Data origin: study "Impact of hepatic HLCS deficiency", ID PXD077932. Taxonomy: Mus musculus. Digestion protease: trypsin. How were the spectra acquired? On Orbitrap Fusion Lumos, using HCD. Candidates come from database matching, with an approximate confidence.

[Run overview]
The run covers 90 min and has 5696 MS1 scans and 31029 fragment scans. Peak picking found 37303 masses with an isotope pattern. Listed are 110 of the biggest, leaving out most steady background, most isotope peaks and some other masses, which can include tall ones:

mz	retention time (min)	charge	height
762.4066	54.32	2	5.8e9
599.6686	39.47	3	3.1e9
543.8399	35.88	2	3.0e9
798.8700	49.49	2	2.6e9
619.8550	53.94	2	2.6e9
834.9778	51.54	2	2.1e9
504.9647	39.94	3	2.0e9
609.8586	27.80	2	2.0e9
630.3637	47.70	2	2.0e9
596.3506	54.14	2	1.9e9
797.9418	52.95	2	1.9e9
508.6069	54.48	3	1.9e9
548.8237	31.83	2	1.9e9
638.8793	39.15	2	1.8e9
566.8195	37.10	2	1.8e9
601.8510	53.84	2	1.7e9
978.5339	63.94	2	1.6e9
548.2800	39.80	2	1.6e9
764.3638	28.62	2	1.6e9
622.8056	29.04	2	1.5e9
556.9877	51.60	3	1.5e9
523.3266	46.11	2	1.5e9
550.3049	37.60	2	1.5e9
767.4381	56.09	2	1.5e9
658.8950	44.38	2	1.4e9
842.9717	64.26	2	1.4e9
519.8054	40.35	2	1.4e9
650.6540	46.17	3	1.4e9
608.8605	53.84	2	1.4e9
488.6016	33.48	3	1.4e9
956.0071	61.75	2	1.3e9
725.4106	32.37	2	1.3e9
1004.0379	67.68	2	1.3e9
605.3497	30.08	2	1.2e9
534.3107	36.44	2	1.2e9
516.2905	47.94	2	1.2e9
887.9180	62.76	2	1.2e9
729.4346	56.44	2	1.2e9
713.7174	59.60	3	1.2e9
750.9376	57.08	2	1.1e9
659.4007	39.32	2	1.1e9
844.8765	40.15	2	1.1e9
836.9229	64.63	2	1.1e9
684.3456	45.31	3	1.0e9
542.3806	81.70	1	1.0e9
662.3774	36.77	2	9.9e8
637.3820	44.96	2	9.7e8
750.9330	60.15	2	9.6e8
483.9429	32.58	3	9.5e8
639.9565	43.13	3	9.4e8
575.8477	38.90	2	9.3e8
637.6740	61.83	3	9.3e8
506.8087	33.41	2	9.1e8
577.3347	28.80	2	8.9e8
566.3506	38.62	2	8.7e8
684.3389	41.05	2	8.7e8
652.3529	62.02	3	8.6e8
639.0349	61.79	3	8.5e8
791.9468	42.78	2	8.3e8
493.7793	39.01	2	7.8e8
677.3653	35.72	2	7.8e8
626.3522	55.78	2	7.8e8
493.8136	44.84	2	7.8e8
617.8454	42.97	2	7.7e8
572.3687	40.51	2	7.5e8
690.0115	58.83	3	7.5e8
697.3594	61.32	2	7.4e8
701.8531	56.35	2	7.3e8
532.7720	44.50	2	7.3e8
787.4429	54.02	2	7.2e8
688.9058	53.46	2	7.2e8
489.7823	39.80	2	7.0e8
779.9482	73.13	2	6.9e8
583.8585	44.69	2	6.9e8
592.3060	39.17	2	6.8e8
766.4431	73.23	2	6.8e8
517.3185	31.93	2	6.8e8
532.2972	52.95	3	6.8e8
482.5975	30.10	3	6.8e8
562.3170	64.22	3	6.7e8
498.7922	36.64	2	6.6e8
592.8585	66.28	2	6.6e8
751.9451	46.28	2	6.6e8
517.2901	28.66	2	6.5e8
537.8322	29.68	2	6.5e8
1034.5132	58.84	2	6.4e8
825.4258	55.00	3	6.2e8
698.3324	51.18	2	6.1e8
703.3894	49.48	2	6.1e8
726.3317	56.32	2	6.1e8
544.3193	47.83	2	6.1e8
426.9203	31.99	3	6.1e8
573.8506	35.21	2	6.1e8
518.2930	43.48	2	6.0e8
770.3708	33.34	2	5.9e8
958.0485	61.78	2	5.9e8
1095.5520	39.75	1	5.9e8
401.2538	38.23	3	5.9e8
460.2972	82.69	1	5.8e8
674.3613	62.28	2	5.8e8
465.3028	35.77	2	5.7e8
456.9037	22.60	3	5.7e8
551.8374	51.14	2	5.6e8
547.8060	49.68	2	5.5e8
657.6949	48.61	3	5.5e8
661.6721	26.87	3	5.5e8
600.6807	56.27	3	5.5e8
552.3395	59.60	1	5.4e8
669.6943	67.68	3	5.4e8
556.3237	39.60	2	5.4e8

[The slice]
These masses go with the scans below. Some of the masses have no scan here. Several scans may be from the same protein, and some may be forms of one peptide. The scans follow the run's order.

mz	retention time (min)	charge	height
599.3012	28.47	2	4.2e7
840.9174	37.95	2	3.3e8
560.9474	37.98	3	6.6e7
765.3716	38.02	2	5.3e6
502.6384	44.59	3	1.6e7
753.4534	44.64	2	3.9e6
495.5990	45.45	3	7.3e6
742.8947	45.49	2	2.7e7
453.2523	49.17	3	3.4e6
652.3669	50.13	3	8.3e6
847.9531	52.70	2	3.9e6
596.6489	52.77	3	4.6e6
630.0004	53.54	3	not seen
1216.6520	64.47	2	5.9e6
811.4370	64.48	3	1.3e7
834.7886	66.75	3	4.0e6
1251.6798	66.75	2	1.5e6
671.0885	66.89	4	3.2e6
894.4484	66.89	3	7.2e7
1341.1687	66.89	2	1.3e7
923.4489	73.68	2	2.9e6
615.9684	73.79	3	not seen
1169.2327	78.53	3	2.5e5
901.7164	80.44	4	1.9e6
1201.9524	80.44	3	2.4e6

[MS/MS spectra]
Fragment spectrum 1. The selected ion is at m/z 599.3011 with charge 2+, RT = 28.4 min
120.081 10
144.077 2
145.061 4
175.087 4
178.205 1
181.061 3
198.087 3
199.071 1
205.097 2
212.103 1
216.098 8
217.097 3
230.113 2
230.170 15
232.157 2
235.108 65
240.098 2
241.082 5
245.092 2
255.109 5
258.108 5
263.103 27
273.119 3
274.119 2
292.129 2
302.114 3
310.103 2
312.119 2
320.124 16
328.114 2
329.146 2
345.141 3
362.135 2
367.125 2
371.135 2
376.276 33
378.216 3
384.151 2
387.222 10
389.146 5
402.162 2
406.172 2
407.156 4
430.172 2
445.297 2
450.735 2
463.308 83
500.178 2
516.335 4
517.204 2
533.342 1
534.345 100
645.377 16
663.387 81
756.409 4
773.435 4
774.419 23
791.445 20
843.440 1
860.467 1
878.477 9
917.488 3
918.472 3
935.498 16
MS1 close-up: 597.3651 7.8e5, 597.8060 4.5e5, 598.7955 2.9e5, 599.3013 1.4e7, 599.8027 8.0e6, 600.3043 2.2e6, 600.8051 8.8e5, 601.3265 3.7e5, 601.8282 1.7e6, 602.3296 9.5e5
Annotation: y1 +K[TMT6plex] 376.276, y2 +S 463.308, y3 +A 534.345, y4 +E 663.387, y5 +Q 791.445, y6 +S 878.477, y7 +G 935.498, b2 +DF 263.103, b3 +G 320.124, b4 +S 407.156, y2-H2O 445.297, y3-H2O 516.335, y4-H2O 645.377, y5-H2O 773.435, y5-NH3 774.419, y5-H2O^2+ 387.222, y6-H2O 860.467, y7-H2O 917.488, y7-NH3 918.472, b2-H2O 245.092, b3-H2O 302.114, b4-H2O 389.146, b5-H2O 517.204, a2 235.108, a3 292.129, internal GS 145.061, internal SQ-H2O 198.087, internal FG 205.097, internal SQ 216.098, internal QE-CO 230.113, internal QE-H2O 240.098, internal GSQ-H2O 255.109, internal QE 258.108, internal GSQ 273.119, internal QEA 329.146, internal SQE 345.141, internal GSQE 402.162, imm F 120.081, intact tag 230.170
Leading candidate: DFGSQEASK[TMT6plex] - 99%

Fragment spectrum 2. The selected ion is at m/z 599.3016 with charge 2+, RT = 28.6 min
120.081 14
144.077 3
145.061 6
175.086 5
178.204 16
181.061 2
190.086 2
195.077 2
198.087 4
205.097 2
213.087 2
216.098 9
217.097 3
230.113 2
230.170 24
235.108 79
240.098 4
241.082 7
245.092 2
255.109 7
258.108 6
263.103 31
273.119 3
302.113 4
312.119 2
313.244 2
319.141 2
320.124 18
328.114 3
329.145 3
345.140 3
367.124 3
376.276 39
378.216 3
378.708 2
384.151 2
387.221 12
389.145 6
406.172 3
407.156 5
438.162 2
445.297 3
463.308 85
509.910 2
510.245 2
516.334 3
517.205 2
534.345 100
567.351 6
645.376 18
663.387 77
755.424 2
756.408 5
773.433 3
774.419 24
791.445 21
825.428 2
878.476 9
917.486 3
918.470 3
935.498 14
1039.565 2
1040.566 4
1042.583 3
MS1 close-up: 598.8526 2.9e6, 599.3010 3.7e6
Same precursor as scan 1 and at about the same time. Shared peaks include scan 1's b4, y1, y2, y3, y4, y5, y6 and y7.
Annotation: y1 +K[TMT6plex] 376.276, y2 +S 463.308, y3 +A 534.345, y4 +E 663.387, y5 +Q 791.445, y6 +S 878.476, y7 +G 935.498, b2 +DF 263.103, b3 +G 320.124, b4 +S 407.156, y2-H2O 445.297, y3-H2O 516.334, y4-H2O 645.376, y5-H2O 773.433, y5-NH3 774.419, y5-H2O^2+ 387.221, y7-H2O 917.486, y7-NH3 918.470, b2-H2O 245.092, b3-H2O 302.113, b4-H2O 389.145, b5-H2O 517.205, a2 235.108, internal GS 145.061, internal SQ-H2O 198.087, internal FG 205.097, internal SQ 216.098, internal QE-CO 230.113, internal QE-H2O 240.098, internal GSQ-H2O 255.109, internal QE 258.108, internal GSQ 273.119, internal QEA 329.145, internal SQE 345.140, imm F 120.081, intact tag 230.170
Leading candidate: DFGSQEASK[TMT6plex] - 99%

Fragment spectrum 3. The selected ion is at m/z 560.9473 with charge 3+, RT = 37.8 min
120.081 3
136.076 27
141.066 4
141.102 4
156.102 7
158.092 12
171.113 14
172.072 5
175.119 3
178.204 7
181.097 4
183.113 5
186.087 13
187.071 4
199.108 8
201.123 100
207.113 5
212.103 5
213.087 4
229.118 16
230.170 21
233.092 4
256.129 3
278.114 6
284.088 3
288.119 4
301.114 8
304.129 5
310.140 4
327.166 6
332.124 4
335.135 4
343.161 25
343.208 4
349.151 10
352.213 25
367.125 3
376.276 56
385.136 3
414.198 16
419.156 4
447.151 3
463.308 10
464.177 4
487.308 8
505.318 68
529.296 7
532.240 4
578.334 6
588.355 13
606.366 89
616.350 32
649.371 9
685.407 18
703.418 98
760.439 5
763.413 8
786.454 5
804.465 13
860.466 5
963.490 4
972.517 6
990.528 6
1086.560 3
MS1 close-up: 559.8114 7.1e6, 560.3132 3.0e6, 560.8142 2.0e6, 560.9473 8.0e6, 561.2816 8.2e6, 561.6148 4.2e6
Annotation: y1 +K[TMT6plex] 376.276, y2 +E 505.318, y3 +T 606.366, y4 +P 703.418, y4^2+ 352.213, y5 +T 804.465, y7 +GE 990.528, b2 +DI 229.118, b3 +N 343.161, b4 +A 414.198, y2-H2O 487.308, y3-H2O 588.355, y4-H2O 685.407, y4-H2O^2+ 343.208, y5-H2O 786.454, y7-H2O 972.517, y8-H2O 1086.560, a2 201.123, internal NA-CO 158.092, internal TP-CO 171.113, internal NG 172.072, internal TP-H2O 181.097, internal NA 186.087, internal GE 187.071, internal TP 199.108, internal YN 278.114, internal GET 288.119, internal NGE 301.114, internal YNG 335.135, internal NAY 349.151, internal YNGE 464.177, imm Y 136.076, intact tag 230.170
Leading candidate: DINAYNGETPTEK[TMT6plex] - 99%

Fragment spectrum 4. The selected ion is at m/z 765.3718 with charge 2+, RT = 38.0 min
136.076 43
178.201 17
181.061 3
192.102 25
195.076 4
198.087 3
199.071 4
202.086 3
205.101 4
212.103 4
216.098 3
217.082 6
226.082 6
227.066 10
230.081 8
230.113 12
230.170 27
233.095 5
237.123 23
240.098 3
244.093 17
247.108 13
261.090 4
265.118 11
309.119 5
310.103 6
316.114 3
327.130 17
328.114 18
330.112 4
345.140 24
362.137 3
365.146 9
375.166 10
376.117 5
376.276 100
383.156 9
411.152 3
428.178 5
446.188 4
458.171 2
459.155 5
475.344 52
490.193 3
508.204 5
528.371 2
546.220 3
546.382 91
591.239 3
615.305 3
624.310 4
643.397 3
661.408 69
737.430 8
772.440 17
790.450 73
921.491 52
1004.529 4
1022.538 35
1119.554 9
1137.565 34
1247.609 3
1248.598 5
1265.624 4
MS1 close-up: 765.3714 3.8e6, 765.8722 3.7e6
Annotation: y1 +K[TMT6plex] 376.276, y2 +V 475.344, y3 +A 546.382, y4 +D 661.408, y5 +E 790.450, y6 +M 921.491, y7 +T 1022.538, y8 +D 1137.565, y9 +Q 1265.624, b2 +YT 265.118, b4 +QD 508.204, y3-H2O 528.371, y4-H2O 643.397, y5-H2O 772.440, y7-H2O 1004.529, y8-H2O 1119.554, y9-H2O 1247.609, y9-NH3 1248.598, y9-H2O^2+ 624.310, b2-H2O 247.108, b3-H2O 375.166, b4-H2O 490.193, b5-H2O 591.239, a2 237.123, internal DT-H2O 199.071, internal TM-CO 205.101, internal TQ-H2O 212.103, internal QD-CO 216.098, internal DT 217.082, internal TQ 230.113, internal TM 233.095, internal QD 244.093, internal ME 261.090, internal EDA 316.114, internal TQD-H2O 327.130, internal TQD 345.140, internal TME 362.137, internal MED 376.117, internal TQDT 446.188, imm Y 136.076, intact tag 230.170
Leading candidate: YTQDTMEDAVK[TMT6plex] - 99%

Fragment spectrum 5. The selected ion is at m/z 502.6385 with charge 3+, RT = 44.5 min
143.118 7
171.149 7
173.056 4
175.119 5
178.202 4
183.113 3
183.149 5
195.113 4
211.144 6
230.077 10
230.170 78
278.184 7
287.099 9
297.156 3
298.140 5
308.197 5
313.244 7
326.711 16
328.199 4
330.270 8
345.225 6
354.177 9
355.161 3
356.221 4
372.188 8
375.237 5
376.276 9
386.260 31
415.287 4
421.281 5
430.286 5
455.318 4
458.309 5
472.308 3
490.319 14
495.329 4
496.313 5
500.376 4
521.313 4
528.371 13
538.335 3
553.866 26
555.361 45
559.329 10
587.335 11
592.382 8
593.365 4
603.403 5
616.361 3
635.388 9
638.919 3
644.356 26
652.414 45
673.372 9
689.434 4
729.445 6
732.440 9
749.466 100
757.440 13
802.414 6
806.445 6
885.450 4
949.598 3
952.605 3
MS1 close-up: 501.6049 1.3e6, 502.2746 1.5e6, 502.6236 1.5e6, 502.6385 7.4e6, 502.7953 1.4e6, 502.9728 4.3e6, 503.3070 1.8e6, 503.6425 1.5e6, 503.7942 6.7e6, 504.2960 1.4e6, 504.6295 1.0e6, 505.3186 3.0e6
Annotation: y1 +R 175.119, y3 +IG 345.225, y4 +I 458.309, y5 +P 555.361, y5^2+ 278.184, y6 +P 652.414, y6^2+ 326.711, y7 +P 749.466, y7^2+ 375.237, y8^2+ +K[TMT6plex] 553.866, y10^2+ +GI 638.919, b3 +GGD 230.077, b4 +G 287.099, b6 +IK[TMT6plex] 757.440, y3-NH3 328.199, y5-NH3 538.335, y6-NH3 635.388, y7-NH3 732.440, a6 729.445, internal GD 173.056, internal PI-CO 183.149, internal PP 195.113, internal PI 211.144, internal PPI 308.197, internal PPII 421.281, internal K[TMT6plex]P 455.318, internal GIK[TMT6plex] 528.371, intact tag 230.170
Leading candidate: GGDGIK[TMT6plex]PPPIIGR - 99%

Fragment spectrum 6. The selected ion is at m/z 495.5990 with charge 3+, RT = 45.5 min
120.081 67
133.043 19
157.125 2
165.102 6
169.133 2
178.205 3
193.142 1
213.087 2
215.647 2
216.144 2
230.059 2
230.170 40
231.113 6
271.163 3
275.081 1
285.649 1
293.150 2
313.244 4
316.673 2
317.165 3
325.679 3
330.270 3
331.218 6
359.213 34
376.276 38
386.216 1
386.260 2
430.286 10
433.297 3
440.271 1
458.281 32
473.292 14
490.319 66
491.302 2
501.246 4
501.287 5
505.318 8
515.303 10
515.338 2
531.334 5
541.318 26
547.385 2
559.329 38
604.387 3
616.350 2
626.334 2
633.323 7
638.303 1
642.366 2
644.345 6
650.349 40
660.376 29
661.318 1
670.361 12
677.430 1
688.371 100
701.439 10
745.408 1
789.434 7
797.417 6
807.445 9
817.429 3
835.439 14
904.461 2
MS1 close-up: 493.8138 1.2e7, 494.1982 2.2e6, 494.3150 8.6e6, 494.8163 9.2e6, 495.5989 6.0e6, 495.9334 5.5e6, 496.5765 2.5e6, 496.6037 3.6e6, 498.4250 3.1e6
Annotation: y1 +K[TMT6plex] 376.276, y2 +N 490.319, y3 +C[Carbamidomethyl] 650.349, y3^2+ 325.679, y4 +F 797.417, b1 +[TMT6plex]-E 359.213, b2 +V 458.281, b3 +T 559.329, b4 +E 688.371, b5 +F 835.439, y2-NH3 473.292, y3-NH3 633.323, y3-NH3^2+ 317.165, b2-H2O 440.271, b3-H2O 541.318, b4-H2O 670.361, b5-H2O 817.429, a1 331.218, a2 430.286, a3 531.334, a4 660.376, a5 807.445, internal C[Carbamidomethyl]N 275.081, imm F 120.081, imm C(cam) 133.043, intact tag 230.170
Leading candidate: [TMT6plex]-EVTEFC[Carbamidomethyl]NK[TMT6plex] - 99%

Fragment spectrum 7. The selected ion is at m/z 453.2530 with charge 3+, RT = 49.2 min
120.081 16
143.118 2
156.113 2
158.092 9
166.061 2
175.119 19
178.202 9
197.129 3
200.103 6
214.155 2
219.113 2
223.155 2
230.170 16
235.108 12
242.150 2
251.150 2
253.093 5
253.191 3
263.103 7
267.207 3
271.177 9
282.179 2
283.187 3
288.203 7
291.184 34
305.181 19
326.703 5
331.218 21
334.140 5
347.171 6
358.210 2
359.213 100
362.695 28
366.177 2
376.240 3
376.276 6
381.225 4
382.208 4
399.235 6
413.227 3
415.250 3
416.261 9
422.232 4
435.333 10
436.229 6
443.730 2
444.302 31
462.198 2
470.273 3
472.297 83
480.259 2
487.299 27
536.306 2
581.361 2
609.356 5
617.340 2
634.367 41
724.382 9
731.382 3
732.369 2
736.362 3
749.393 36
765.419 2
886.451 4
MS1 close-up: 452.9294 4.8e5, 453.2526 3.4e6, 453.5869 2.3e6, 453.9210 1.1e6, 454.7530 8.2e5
Annotation: y1 +R 175.119, y2 +L 288.203, y3 +Q 416.261, y4 +A 487.299, y5 +F 634.367, y6 +D 749.393, y7 +H 886.451, y7^2+ 443.730, b1 +[TMT6plex]-E 359.213, b2 +I 472.297, b3 +H 609.356, b3^2+ 305.181, b4 +D 724.382, b4^2+ 362.695, b5^2+ +F 436.229, y1-NH3 158.092, y2-NH3 271.177, y3-NH3 399.235, y4-NH3 470.273, y5-NH3 617.340, y6-H2O 731.382, y6-NH3 732.369, a1 331.218, a2 444.302, a3 581.361, internal AQ 200.103, internal QL-CO 214.155, internal FA 219.113, internal IH-CO 223.155, internal DF-CO 235.108, internal QL 242.150, internal IH 251.150, internal HD 253.093, internal DF 263.103, internal DFA 334.140, internal FAQ 347.171, internal IHD 366.177, internal DFAQ 462.198, imm F 120.081, intact tag 230.170
Leading candidate: [TMT6plex]-EIHDFAQLR - 99%

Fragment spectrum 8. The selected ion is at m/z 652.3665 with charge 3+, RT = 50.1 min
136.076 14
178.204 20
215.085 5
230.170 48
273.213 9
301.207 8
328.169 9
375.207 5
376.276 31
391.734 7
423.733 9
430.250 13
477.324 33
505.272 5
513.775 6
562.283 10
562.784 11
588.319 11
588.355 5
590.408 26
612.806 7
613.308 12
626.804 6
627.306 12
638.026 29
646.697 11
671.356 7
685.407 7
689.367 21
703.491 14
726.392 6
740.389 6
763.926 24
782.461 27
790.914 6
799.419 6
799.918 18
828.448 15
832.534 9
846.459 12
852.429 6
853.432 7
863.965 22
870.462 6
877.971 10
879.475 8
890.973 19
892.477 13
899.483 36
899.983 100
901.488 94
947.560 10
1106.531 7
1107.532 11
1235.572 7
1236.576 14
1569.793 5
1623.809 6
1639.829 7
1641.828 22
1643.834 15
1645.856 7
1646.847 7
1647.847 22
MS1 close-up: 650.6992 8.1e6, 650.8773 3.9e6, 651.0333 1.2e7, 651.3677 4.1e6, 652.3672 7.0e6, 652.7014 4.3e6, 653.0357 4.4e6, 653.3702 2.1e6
Annotation: y1 +K[TMT6plex] 376.276, y2 +T 477.324, y3 +L 590.408, y4 +L 703.491, y5 +E 832.534, y6 +D 947.560, b1 +[TMT6plex]-A 301.207, b2 +E 430.250, b4 +GT 588.319, b5 +T 689.367, b6 +Y 852.429, b8^2+ +RD 562.283, b9^2+ +E 626.804, b5-H2O 671.356, b8-NH3 1106.531, b9-NH3 1235.572, a1 273.213, prec-NH3^3+ 646.697, imm Y 136.076, intact tag 230.170, b8^2+ isotope 562.784
Leading candidate: [TMT6plex]-AEGTTYRDELLTK[TMT6plex] - 99%

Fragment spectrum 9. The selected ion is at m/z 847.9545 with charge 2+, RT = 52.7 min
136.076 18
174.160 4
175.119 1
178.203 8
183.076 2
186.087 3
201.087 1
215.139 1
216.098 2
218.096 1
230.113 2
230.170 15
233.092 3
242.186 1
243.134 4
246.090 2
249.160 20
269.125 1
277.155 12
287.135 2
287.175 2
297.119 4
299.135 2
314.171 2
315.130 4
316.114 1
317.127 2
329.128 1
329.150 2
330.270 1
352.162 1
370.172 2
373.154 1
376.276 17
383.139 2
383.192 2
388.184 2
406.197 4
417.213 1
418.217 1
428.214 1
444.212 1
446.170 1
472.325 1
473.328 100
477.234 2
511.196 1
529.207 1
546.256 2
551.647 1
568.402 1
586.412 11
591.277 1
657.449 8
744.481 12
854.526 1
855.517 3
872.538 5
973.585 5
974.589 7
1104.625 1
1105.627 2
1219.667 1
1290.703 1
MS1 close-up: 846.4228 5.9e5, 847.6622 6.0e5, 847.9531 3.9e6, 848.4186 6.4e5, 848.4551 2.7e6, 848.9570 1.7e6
Annotation: y1 +K[TMT6plex] 376.276, y2 +P 473.328, y3 +L 586.412, y4 +A 657.449, y5 +S 744.481, y6 +Q 872.538, y7 +T 973.585, y8 +M 1104.625, b2 +YL 277.155, b3 +E 406.197, b4 +A 477.234, b5 +N 591.277, y3-H2O 568.402, y6-H2O 854.526, y6-NH3 855.517, b3-H2O 388.184, a2 249.160, internal EA-H2O 183.076, internal AN 186.087, internal EA 201.087, internal LE-CO 215.139, internal QS 216.098, internal NM-CO 218.096, internal TQ 230.113, internal LE 243.134, internal NM 246.090, internal QSA-H2O 269.125, internal QSA 287.135, internal EAN-H2O 297.119, internal LEA 314.171, internal EAN 315.130, internal ANM 317.127, internal LEAN 428.214, internal EANM 446.170, imm Y 136.076, intact tag 230.170
Leading candidate: YLEANMTQSALPK[TMT6plex] - 99%

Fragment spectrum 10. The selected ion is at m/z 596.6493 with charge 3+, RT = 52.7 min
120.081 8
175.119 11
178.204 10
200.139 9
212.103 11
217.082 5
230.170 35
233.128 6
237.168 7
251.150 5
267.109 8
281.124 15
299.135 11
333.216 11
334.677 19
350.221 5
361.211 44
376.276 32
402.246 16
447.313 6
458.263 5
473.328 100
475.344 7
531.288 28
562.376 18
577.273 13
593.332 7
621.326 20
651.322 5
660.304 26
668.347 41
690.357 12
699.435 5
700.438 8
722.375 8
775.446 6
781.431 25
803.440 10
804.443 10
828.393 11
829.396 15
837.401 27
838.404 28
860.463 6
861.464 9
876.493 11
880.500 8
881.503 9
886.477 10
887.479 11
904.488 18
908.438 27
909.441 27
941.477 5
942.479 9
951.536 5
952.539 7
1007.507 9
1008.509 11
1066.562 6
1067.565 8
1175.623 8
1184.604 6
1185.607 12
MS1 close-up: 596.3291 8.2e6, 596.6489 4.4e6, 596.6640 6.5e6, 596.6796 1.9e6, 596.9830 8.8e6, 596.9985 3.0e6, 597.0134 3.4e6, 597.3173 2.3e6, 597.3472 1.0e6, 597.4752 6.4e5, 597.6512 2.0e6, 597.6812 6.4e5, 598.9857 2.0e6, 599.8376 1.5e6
Annotation: y1 +R 175.119, y3 +VQ 402.246, y4 +E 531.288, y5 +H 668.347, y5^2+ 334.677, y6 +I 781.431, y7 +V 880.500, y8 +A 951.536, y9 +D 1066.562, b1 +[TMT6plex]-M 361.211, b2 +P 458.263, b3 +Y 621.326, b4 +T 722.375, b5 +D 837.401, b6 +A 908.438, b7 +V 1007.507, y5-NH3 651.322, a1 333.216, a3 593.332, internal VIH 350.221, intact tag 230.170, b5 isotope 838.404, y7 isotope 881.503, b6 isotope 909.441, b7 isotope 1008.509
Leading candidate: [TMT6plex]-MPYTDAVIHEVQR - 99%

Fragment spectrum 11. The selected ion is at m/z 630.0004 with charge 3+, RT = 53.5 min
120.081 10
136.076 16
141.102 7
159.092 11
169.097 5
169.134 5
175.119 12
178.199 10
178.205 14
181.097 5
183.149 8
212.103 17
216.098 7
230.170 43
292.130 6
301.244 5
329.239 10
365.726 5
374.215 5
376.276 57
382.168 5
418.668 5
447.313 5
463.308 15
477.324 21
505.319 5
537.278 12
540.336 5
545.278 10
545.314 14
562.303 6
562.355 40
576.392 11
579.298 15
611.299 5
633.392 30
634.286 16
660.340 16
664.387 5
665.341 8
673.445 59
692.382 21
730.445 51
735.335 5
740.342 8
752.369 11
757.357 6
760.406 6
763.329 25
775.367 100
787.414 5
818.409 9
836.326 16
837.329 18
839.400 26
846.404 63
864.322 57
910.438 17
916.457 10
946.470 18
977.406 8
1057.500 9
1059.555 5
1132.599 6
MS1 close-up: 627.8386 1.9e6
Annotation: y1 +K[TMT6plex] 376.276, y2 +W 562.355, y3 +A 633.392, y4 +P 730.445, y4^2+ 365.726, b1 +[TMT6plex]-V 329.239, b3 +TD 545.314, b4 +D 660.340, b5 +D 775.367, b6 +A 846.404, b8 +PN 1057.500, b5-H2O 757.357, a1 301.244, a6 818.409, imm W 159.092, intact tag 230.170
Leading candidate: [TMT6plex]-VTDDDAPNTPAWK[TMT6plex] - 99%

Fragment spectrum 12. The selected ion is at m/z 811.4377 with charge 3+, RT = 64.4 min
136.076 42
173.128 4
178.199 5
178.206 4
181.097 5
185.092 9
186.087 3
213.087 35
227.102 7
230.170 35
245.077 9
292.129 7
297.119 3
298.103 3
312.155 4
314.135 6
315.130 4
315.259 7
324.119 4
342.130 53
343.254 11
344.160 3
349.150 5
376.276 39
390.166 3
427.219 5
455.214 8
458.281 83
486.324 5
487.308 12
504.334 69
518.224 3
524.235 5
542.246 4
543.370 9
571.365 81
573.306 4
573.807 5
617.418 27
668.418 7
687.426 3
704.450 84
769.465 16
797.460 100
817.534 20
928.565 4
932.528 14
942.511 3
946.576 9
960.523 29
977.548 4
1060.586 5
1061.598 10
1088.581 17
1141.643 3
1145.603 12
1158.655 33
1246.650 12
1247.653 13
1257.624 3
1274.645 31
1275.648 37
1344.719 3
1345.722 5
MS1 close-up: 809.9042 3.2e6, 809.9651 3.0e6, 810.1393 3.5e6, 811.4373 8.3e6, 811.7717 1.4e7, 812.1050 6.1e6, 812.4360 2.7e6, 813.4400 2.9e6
Annotation: y1 +K[TMT6plex] 376.276, y2 +Q 504.334, y3 +I 617.418, y4 +S 704.450, y5 +I 817.534, y6 +E 946.576, y7 +D 1061.598, y8 +P 1158.655, y10 +GE 1344.719, b1 +[TMT6plex]-I 343.254, b2 +D 458.281, b3 +L 571.365, b4 +P 668.418, b5 +E 797.460, b6 +Y 960.523, b7 +Q 1088.581, b8 +G 1145.603, b9 +E 1274.645, y2-H2O 486.324, y2-NH3 487.308, y4-NH3 687.426, y6-H2O 928.565, b6-H2O 942.511, b9-NH3 1257.624, a1 315.259, a3 543.370, a5 769.465, a6 932.528, a7 1060.586, a9 1246.650, internal PD-CO 185.092, internal QG 186.087, internal PD 213.087, internal PE 227.102, internal DE 245.077, internal YQ 292.129, internal QGE-H2O 297.119, internal QGE 315.130, internal EPD-H2O 324.119, internal EPD 342.130, internal YQG 349.150, internal PEY 390.166, internal DLPE 455.214, internal PEYQ 518.224, internal PDEIS 542.246, imm Y 136.076, intact tag 230.170, a9 isotope 1247.653, b9 isotope 1275.648, y10 isotope 1345.722
Leading candidate: [TMT6plex]-IDLPEYQGEPDEISIQK[TMT6plex] - 99%

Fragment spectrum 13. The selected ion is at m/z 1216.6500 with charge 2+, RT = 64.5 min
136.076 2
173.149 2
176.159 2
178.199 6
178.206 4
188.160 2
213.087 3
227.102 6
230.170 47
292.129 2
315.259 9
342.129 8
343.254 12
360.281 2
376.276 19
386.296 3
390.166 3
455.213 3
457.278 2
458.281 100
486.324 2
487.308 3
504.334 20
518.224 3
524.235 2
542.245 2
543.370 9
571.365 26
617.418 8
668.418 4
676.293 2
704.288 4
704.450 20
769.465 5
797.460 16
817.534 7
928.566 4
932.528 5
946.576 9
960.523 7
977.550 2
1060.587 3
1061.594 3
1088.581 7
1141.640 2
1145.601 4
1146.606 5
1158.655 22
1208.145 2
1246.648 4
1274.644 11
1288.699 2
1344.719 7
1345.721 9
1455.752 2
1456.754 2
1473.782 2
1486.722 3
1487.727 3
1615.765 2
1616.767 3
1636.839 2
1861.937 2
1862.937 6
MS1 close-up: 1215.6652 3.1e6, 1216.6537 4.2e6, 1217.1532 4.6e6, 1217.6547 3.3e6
The same neutral mass as scan 12, at another charge and at about the same time. The peaks in common include scan 12's y2, y3, y4, y5, y6, y7, y8 and y10.
Annotation: y1 +K[TMT6plex] 376.276, y2 +Q 504.334, y3 +I 617.418, y4 +S 704.450, y5 +I 817.534, y6 +E 946.576, y7 +D 1061.594, y8 +P 1158.655, y10 +GE 1344.719, y14 1861.937, b1 +[TMT6plex]-I 343.254, b2 +D 458.281, b3 +L 571.365, b4 +P 668.418, b5 +E 797.460, b6 +Y 960.523, b7 +Q 1088.581, b8 +G 1145.601, b9 +E 1274.644, b11 +PD 1486.722, b12 +E 1615.765, y2-H2O 486.324, y2-NH3 487.308, y6-H2O 928.566, y11-NH3 1455.752, a1 315.259, a3 543.370, a5 769.465, a6 932.528, a7 1060.587, a9 1246.648, prec-NH3^2+ 1208.145, internal PD 213.087, internal PE 227.102, internal YQ 292.129, internal EPD 342.129, internal PEY 390.166, internal DLPE 455.213, internal PEYQ 518.224, internal PDEIS 542.245, internal PEYQGE 704.288, imm Y 136.076, intact tag 230.170, b8 isotope 1146.606, y10 isotope 1345.721, y11-NH3 isotope 1456.754, b11 isotope 1487.727, b12 isotope 1616.767
Leading candidate: [TMT6plex]-IDLPEYQGEPDEISIQK[TMT6plex] - 99%

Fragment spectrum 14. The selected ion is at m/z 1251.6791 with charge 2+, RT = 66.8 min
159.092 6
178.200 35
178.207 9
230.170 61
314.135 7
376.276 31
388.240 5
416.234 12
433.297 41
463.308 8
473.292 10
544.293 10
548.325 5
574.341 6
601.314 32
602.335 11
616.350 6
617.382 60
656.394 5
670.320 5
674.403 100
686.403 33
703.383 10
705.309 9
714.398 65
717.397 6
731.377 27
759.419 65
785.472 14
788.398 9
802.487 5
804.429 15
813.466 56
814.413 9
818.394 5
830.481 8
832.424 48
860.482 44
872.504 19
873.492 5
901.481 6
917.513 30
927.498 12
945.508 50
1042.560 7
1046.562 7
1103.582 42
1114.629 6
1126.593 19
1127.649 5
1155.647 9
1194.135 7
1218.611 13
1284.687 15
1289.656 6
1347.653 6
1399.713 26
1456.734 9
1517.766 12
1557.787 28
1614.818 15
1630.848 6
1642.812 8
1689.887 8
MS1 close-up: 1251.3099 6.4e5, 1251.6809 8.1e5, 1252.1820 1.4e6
Annotation: y1 +K[TMT6plex] 376.276, y2 +G 433.297, y3 +D 548.325, y5 +PN 759.419, y6 +L 872.504, y8 +EI 1114.629, y13 1689.887, b2 +[TMT6plex]-GE 416.234, b3 +Q 544.293, b4 +G 601.314, b5 +L 714.398, b6 +V 813.466, b9 +PTD 1126.593, b10 +Y 1289.656, b12 +VE 1517.766, b13 +I 1630.848, a2 388.240, a5 686.403, a6 785.472, internal PTD 314.135, internal PTDYVE 705.309, intact tag 230.170
Leading candidate: [TMT6plex]-GEQGLVPTDYVEILPNDGK[TMT6plex] - 99%

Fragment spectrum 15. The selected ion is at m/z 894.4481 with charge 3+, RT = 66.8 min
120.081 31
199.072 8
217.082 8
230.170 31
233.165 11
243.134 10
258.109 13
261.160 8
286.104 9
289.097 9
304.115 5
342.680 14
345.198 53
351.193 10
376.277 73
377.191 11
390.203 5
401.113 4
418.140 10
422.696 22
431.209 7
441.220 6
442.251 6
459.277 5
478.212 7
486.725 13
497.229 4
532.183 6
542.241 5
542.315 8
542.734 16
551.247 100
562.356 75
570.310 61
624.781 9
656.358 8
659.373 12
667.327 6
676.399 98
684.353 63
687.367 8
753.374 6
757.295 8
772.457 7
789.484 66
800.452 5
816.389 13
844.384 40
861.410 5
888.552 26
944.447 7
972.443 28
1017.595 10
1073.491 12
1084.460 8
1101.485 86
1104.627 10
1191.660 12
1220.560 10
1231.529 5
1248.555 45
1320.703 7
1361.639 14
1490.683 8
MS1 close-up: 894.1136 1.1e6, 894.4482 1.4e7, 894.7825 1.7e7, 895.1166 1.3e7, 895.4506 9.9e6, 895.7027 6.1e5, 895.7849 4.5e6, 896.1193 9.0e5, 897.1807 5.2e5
Annotation: y1 +K[TMT6plex] 376.277, y2 +W 562.356, y3 +N 676.399, y4 +I 789.484, y5 +V 888.552, y6 +E 1017.595, y7 +S 1104.627, y8 +S 1191.660, y9 +E 1320.703, b1 +[TMT6plex]-D 345.198, b2 +P 442.251, b3 +Q 570.310, b4 +N 684.353, b5 +C[Carbamidomethyl] 844.384, b6 +Q 972.443, b7 +E 1101.485, b8 +F 1248.555, b9 +L 1361.639, b10 +E 1490.683, y3-NH3 659.373, y4-NH3 772.457, b4-NH3 667.327, b7-NH3 1084.460, b8-NH3 1231.529, a3 542.315, a4 656.358, a5 816.389, a6 944.447, a7 1073.491, a8 1220.560, internal ES-H2O 199.072, internal ES 217.082, internal FL-CO 233.165, internal LE 243.134, internal QE 258.109, internal FL 261.160, internal ESS-H2O 286.104, internal C[Carbamidomethyl]Q 289.097, internal ESS 304.115, internal EFL 390.203, internal C[Carbamidomethyl]QE 418.140, internal NC[Carbamidomethyl]QE 532.183, internal PQNC[Carbamidomethyl]QE 757.295, imm F 120.081, intact tag 230.170
Leading candidate: [TMT6plex]-DPQNC[Carbamidomethyl]QEFLESSEVINWK[TMT6plex] - 99%

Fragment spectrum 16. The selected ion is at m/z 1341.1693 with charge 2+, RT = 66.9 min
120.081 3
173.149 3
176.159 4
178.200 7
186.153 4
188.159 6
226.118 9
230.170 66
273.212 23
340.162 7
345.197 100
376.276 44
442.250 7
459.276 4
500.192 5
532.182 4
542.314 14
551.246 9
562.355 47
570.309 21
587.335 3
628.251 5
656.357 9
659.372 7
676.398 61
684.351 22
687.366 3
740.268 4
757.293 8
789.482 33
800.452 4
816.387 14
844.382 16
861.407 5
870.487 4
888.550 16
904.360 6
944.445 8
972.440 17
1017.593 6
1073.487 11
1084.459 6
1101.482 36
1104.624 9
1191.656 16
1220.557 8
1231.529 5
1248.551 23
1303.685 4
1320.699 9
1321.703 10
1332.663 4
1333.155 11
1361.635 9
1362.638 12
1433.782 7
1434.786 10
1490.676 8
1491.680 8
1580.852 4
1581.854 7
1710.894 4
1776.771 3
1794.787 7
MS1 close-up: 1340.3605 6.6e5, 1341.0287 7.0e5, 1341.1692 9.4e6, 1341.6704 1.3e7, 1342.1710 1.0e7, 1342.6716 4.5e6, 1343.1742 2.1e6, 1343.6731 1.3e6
Same neutral mass as scan 15, at another charge and at about the same time. The peaks in common include scan 15's y2, y3, y4, y5, y6, y7, y8 and y9.
Annotation: y1 +K[TMT6plex] 376.276, y2 +W 562.355, y3 +N 676.398, y4 +I 789.482, y5 +V 888.550, y6 +E 1017.593, y7 +S 1104.624, y8 +S 1191.656, y9 +E 1320.699, y10 +L 1433.782, y11 +F 1580.852, b1 +[TMT6plex]-D 345.197, b2 +P 442.250, b3 +Q 570.309, b4 +N 684.351, b5 +C[Carbamidomethyl] 844.382, b6 +Q 972.440, b7 +E 1101.482, b8 +F 1248.551, b9 +L 1361.635, b10 +E 1490.676, y3-NH3 659.372, b7-NH3 1084.459, b8-NH3 1231.529, b13-NH3 1776.771, a3 542.314, a4 656.357, a5 816.387, a6 944.445, a7 1073.487, a8 1220.557, prec-NH3^2+ 1332.663, internal PQ 226.118, internal PQN 340.162, internal PQNC[Carbamidomethyl] 500.192, internal NC[Carbamidomethyl]QE 532.182, internal PQNC[Carbamidomethyl]Q 628.251, internal PQNC[Carbamidomethyl]QE 757.293, imm F 120.081, intact tag 230.170, y9 isotope 1321.703, prec-NH3^2+ isotope 1333.155, b9 isotope 1362.638, y10 isotope 1434.786, b10 isotope 1491.680
Leading candidate: [TMT6plex]-DPQNC[Carbamidomethyl]QEFLESSEVINWK[TMT6plex] - 99%

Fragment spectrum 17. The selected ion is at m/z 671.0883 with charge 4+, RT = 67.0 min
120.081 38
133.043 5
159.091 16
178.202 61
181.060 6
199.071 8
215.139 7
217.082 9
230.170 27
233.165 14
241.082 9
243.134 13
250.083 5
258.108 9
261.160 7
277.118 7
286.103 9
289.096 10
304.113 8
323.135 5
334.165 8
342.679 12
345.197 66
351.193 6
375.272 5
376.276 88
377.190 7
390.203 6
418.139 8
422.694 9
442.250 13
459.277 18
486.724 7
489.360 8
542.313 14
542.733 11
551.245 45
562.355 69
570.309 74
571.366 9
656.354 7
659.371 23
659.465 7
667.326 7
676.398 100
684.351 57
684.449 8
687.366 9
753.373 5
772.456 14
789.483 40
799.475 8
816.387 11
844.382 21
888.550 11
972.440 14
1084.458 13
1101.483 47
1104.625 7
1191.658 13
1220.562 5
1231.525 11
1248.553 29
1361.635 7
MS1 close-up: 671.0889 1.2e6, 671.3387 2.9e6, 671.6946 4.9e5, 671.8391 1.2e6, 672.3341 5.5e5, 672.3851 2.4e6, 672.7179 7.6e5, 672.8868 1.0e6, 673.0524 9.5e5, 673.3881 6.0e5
Same neutral mass as scan 16, in a different charge state and at about the same time. Recurring here: that scan's b9, y1, y2, y3, y4, y5, y7 and y8.
Annotation: y1 +K[TMT6plex] 376.276, y2 +W 562.355, y3 +N 676.398, y4 +I 789.483, y5 +V 888.550, y7 +SE 1104.625, y8 +S 1191.658, b1 +[TMT6plex]-D 345.197, b2 +P 442.250, b3 +Q 570.309, b4 +N 684.351, b5 +C[Carbamidomethyl] 844.382, b6 +Q 972.440, b7 +E 1101.483, b8 +F 1248.553, b9 +L 1361.635, y3-NH3 659.371, y4-NH3 772.456, b4-NH3 667.326, b7-NH3 1084.458, b8-NH3 1231.525, a3 542.313, a4 656.354, a5 816.387, a8 1220.562, internal ES-H2O 199.071, internal LE-CO 215.139, internal ES 217.082, internal FL-CO 233.165, internal LE 243.134, internal QE 258.108, internal FL 261.160, internal EF 277.118, internal ESS-H2O 286.103, internal C[Carbamidomethyl]Q 289.096, internal ESS 304.113, internal EFL 390.203, internal C[Carbamidomethyl]QE 418.139, imm F 120.081, imm C(cam) 133.043, imm W 159.091, intact tag 230.170
Leading candidate: [TMT6plex]-DPQNC[Carbamidomethyl]QEFLESSEVINWK[TMT6plex] - 99%

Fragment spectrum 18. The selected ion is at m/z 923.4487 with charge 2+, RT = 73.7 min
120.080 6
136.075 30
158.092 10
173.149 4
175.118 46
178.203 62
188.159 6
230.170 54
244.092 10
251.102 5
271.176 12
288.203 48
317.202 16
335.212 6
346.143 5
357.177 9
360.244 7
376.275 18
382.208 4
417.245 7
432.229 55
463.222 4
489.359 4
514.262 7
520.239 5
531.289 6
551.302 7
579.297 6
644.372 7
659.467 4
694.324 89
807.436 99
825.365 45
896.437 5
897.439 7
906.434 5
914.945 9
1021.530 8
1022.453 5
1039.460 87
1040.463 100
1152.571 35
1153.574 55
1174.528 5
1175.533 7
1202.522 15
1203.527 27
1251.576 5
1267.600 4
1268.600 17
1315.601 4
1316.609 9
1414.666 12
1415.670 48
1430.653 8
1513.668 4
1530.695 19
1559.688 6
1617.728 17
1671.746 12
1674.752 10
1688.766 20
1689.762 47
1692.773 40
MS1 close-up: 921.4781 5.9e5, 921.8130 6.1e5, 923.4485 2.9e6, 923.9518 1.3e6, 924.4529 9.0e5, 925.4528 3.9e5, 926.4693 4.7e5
Annotation: y1 +R 175.118, y2 +L 288.203, y3 +E 417.245, y4 +N 531.289, y5 +L 644.372, y6 +Y 807.436, y8 +VD 1021.530, y9 +M 1152.571, y10 +D 1267.600, y11 +F 1414.666, b1 +[TMT6plex]-S 317.202, b2 +D 432.229, b3 +F 579.297, b4 +D 694.324, b5 +M 825.365, b7 +VD 1039.460, b8 +Y 1202.522, b9 +L 1315.601, y1-NH3 158.092, y2-NH3 271.176, y4-NH3 514.262, a3 551.302, a8 1174.528, internal NE 244.092, internal DMV 346.143, internal LNE 357.177, internal YLNE 520.239, imm F 120.080, imm Y 136.075, intact tag 230.170, b7 isotope 1040.463, a8 isotope 1175.533
Leading candidate: [TMT6plex]-SDFDMVDYLNELR - 99%

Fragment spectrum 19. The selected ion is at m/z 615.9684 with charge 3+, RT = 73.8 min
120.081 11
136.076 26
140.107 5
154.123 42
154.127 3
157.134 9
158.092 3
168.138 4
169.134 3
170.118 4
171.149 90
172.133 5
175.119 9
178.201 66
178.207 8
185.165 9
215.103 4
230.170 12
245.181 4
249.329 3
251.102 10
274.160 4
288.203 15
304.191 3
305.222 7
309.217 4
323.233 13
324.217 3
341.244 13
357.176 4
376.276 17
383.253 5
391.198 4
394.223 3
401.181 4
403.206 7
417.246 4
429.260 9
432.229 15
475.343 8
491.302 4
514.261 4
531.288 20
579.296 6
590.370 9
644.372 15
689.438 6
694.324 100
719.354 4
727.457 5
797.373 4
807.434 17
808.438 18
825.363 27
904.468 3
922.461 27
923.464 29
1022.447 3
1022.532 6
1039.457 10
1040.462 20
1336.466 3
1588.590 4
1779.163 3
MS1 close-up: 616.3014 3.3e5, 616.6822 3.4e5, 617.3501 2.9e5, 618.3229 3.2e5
Same neutral mass as scan 18, in a different charge state and at about the same time. Recurring here: that scan's b5, b7, y1, y2, y3, y4, y5 and y6.
Annotation: y1 +R 175.119, y2 +L 288.203, y3 +E 417.246, y4 +N 531.288, y5 +L 644.372, y6 +Y 807.434, y7 +D 922.461, b2 +[TMT6plex]-SD 432.229, b3 +F 579.296, b4 +D 694.324, b5 +M 825.363, b7 +VD 1039.457, y1-NH3 158.092, y4-NH3 514.261, a5 797.373, internal LNE 357.176, internal YLN 391.198, imm F 120.081, imm Y 136.076, intact tag 230.170, y6 isotope 808.438, y7 isotope 923.464
Leading candidate: [TMT6plex]-SDFDMVDYLNELR - 99%

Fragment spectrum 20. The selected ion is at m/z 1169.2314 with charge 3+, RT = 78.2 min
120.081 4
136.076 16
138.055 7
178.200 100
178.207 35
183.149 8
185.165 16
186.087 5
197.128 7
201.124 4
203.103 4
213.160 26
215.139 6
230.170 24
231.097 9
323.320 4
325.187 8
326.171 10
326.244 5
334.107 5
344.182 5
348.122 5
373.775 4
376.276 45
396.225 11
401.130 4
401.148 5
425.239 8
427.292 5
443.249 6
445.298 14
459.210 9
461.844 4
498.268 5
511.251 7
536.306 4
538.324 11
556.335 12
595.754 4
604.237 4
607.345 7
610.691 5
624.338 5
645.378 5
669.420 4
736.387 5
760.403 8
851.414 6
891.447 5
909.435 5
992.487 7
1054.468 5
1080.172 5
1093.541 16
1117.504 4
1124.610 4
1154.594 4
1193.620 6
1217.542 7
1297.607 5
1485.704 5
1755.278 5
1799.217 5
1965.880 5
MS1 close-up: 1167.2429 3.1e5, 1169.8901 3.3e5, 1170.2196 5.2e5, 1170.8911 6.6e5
Annotation: -
Leading candidate: not identified

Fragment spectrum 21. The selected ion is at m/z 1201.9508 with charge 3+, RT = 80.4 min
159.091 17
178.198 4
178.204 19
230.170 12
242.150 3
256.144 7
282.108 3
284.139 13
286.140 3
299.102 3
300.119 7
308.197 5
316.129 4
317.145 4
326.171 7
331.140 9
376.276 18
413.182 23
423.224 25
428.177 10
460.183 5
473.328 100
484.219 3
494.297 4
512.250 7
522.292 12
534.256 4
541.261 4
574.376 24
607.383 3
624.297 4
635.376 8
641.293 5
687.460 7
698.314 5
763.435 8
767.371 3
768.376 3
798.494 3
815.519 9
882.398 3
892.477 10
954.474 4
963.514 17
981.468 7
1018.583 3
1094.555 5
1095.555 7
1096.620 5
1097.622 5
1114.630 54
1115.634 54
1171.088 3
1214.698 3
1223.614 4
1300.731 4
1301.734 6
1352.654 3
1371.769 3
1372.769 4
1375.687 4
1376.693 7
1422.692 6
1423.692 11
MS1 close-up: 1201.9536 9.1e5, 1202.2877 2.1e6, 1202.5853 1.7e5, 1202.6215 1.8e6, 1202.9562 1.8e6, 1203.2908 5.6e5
Annotation: y1 +K[TMT6plex] 376.276, y2 +P 473.328, y3 +T 574.376, y4 +L 687.460, y5 +Q 815.519, y8 +PSD 1114.630, y10 +SV 1300.731, y11 +A 1371.769, b3 +SGW 331.140, b4 +E 460.183, b7 +PPL 767.371, b8 +D 882.398, b9 +V 981.468, b10 +L 1094.555, b13 +QEA 1422.692, y5-NH3 798.494, y8-H2O 1096.620, internal LQ 242.150, internal PW-CO 256.144, internal PSD-H2O 282.108, internal PW 284.139, internal VEG 286.140, internal PSD 300.119, internal PPL 308.197, internal WE 316.129, internal PLD 326.171, internal WEP 413.182, internal PPLD 423.224, internal PSDQ 428.177, internal EAPW 484.219, internal PWEV 512.250, internal PPLDV 522.292, internal PSDQL 541.261, internal PPLDVL 635.376, internal PWEVE 641.293, internal PWEVEG 698.314, imm W 159.091, intact tag 230.170, b10 isotope 1095.555, y8-H2O isotope 1097.622, y8 isotope 1115.634, y10 isotope 1301.734, y11 isotope 1372.769, b13 isotope 1423.692
Leading candidate: SGWEPPLDVLQEAPWEVEGLASVPSDQLTPK[TMT6plex] - 99%

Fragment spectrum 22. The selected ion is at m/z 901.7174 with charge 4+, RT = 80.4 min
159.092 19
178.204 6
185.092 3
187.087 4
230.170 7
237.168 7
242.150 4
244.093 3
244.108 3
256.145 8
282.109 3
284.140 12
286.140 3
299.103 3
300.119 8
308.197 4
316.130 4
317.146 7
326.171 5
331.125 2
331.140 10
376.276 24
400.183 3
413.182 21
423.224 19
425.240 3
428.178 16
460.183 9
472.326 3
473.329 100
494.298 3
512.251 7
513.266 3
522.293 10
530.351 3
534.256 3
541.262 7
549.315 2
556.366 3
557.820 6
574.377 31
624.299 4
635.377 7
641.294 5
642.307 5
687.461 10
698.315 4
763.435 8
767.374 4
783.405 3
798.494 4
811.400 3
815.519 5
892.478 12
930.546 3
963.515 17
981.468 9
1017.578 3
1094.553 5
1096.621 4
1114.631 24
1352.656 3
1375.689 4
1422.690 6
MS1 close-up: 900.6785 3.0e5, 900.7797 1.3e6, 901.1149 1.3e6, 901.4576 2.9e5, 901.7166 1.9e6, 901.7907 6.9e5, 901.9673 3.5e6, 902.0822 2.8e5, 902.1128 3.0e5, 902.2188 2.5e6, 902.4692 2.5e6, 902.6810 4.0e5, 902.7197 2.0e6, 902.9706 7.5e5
Same neutral mass as scan 21, at another charge and at about the same time. The peaks in common include that scan's b10, b13, y1, y2, y3, y4, y5 and y8.
Annotation: y1 +K[TMT6plex] 376.276, y2 +P 473.329, y2^2+ 237.168, y3 +T 574.377, y4 +L 687.461, y5 +Q 815.519, y6 +D 930.546, y7 +S 1017.578, y8 +P 1114.631, y8^2+ 557.820, b3 +SGW 331.140, b4 +E 460.183, b7 +PPL 767.374, b9 +DV 981.468, b10 +L 1094.553, b13 +QEA 1422.690, y3-H2O 556.366, y5-NH3 798.494, y8-H2O 1096.621, internal PS 185.092, internal LQ 242.150, internal DQ 244.093, internal GW 244.108, internal PW-CO 256.145, internal PSD-H2O 282.109, internal PW 284.140, internal VEG 286.140, internal PSD 300.119, internal PPL 308.197, internal WE 316.130, internal PLD 326.171, internal SDQ 331.125, internal WEP 413.182, internal PPLD 423.224, internal PLDV 425.240, internal PSDQ 428.178, internal PWEV 512.251, internal PPLDV 522.293, internal PSDQL 541.262, internal PPLDVL 635.377, internal PWEVE 641.294, internal PSDQLT 642.307, internal PWEVEG 698.315, imm W 159.092, intact tag 230.170
Leading candidate: SGWEPPLDVLQEAPWEVEGLASVPSDQLTPK[TMT6plex] - 90%

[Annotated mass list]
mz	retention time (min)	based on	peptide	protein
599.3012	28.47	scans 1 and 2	DFGSQEASK[TMT6plex]	Vwa5a
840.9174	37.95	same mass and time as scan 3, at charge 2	DINAYNGETPTEK[TMT6plex]	Prdx6
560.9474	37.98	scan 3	DINAYNGETPTEK[TMT6plex]	Prdx6
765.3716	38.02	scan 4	YTQDTMEDAVK[TMT6plex]	Vwa5a
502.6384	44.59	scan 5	GGDGIK[TMT6plex]PPPIIGR	Ola1
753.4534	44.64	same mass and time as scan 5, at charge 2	GGDGIK[TMT6plex]PPPIIGR	Ola1
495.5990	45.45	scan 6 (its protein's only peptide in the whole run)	[TMT6plex]-EVTEFC[Carbamidomethyl]NK[TMT6plex]	Ptges2 (rests on one peptide)
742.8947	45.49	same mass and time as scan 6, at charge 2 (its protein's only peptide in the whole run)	[TMT6plex]-EVTEFC[Carbamidomethyl]NK[TMT6plex]	Ptges2 (rests on one peptide)
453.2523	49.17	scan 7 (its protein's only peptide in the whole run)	[TMT6plex]-EIHDFAQLR	Pald1 (rests on one peptide)
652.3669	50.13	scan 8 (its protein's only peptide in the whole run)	[TMT6plex]-AEGTTYRDELLTK[TMT6plex]	Ap3d1 (rests on one peptide)
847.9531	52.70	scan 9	YLEANMTQSALPK[TMT6plex]	Ola1
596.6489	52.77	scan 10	[TMT6plex]-MPYTDAVIHEVQR	Cyp2f2
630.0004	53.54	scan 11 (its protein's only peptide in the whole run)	[TMT6plex]-VTDDDAPNTPAWK[TMT6plex]	Cdh1 (rests on one peptide)
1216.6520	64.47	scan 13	[TMT6plex]-IDLPEYQGEPDEISIQK[TMT6plex]	Itpa
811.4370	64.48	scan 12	[TMT6plex]-IDLPEYQGEPDEISIQK[TMT6plex]	Itpa
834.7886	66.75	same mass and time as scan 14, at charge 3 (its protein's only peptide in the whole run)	[TMT6plex]-GEQGLVPTDYVEILPNDGK[TMT6plex]	Snx9 (rests on one peptide)
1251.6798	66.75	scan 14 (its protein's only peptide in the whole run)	[TMT6plex]-GEQGLVPTDYVEILPNDGK[TMT6plex]	Snx9 (rests on one peptide)
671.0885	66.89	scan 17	[TMT6plex]-DPQNC[Carbamidomethyl]QEFLESSEVINWK[TMT6plex]	Glyat
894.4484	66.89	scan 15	[TMT6plex]-DPQNC[Carbamidomethyl]QEFLESSEVINWK[TMT6plex]	Glyat
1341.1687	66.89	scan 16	[TMT6plex]-DPQNC[Carbamidomethyl]QEFLESSEVINWK[TMT6plex]	Glyat
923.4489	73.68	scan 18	[TMT6plex]-SDFDMVDYLNELR	Kpnb1
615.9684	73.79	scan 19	[TMT6plex]-SDFDMVDYLNELR	Kpnb1
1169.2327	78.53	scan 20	unassigned	-
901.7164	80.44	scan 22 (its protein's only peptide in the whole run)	SGWEPPLDVLQEAPWEVEGLASVPSDQLTPK[TMT6plex]	Eps8l2 (rests on one peptide)
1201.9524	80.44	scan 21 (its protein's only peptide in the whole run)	SGWEPPLDVLQEAPWEVEGLASVPSDQLTPK[TMT6plex]	Eps8l2 (rests on one peptide)

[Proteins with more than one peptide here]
- Scans 1, 2 and 4: 2 peptides of von Willebrand factor A domain-containing protein 5A (Vwa5a, Q99KC8). These scans cover residues 345-355 and 558-566 of its 793 residues.
- Scans 5 and 9: 2 peptides of Obg-like ATPase 1 (Ola1, Q9CZ30). These scans cover residues 6-18 and 282-294 of its 396 residues.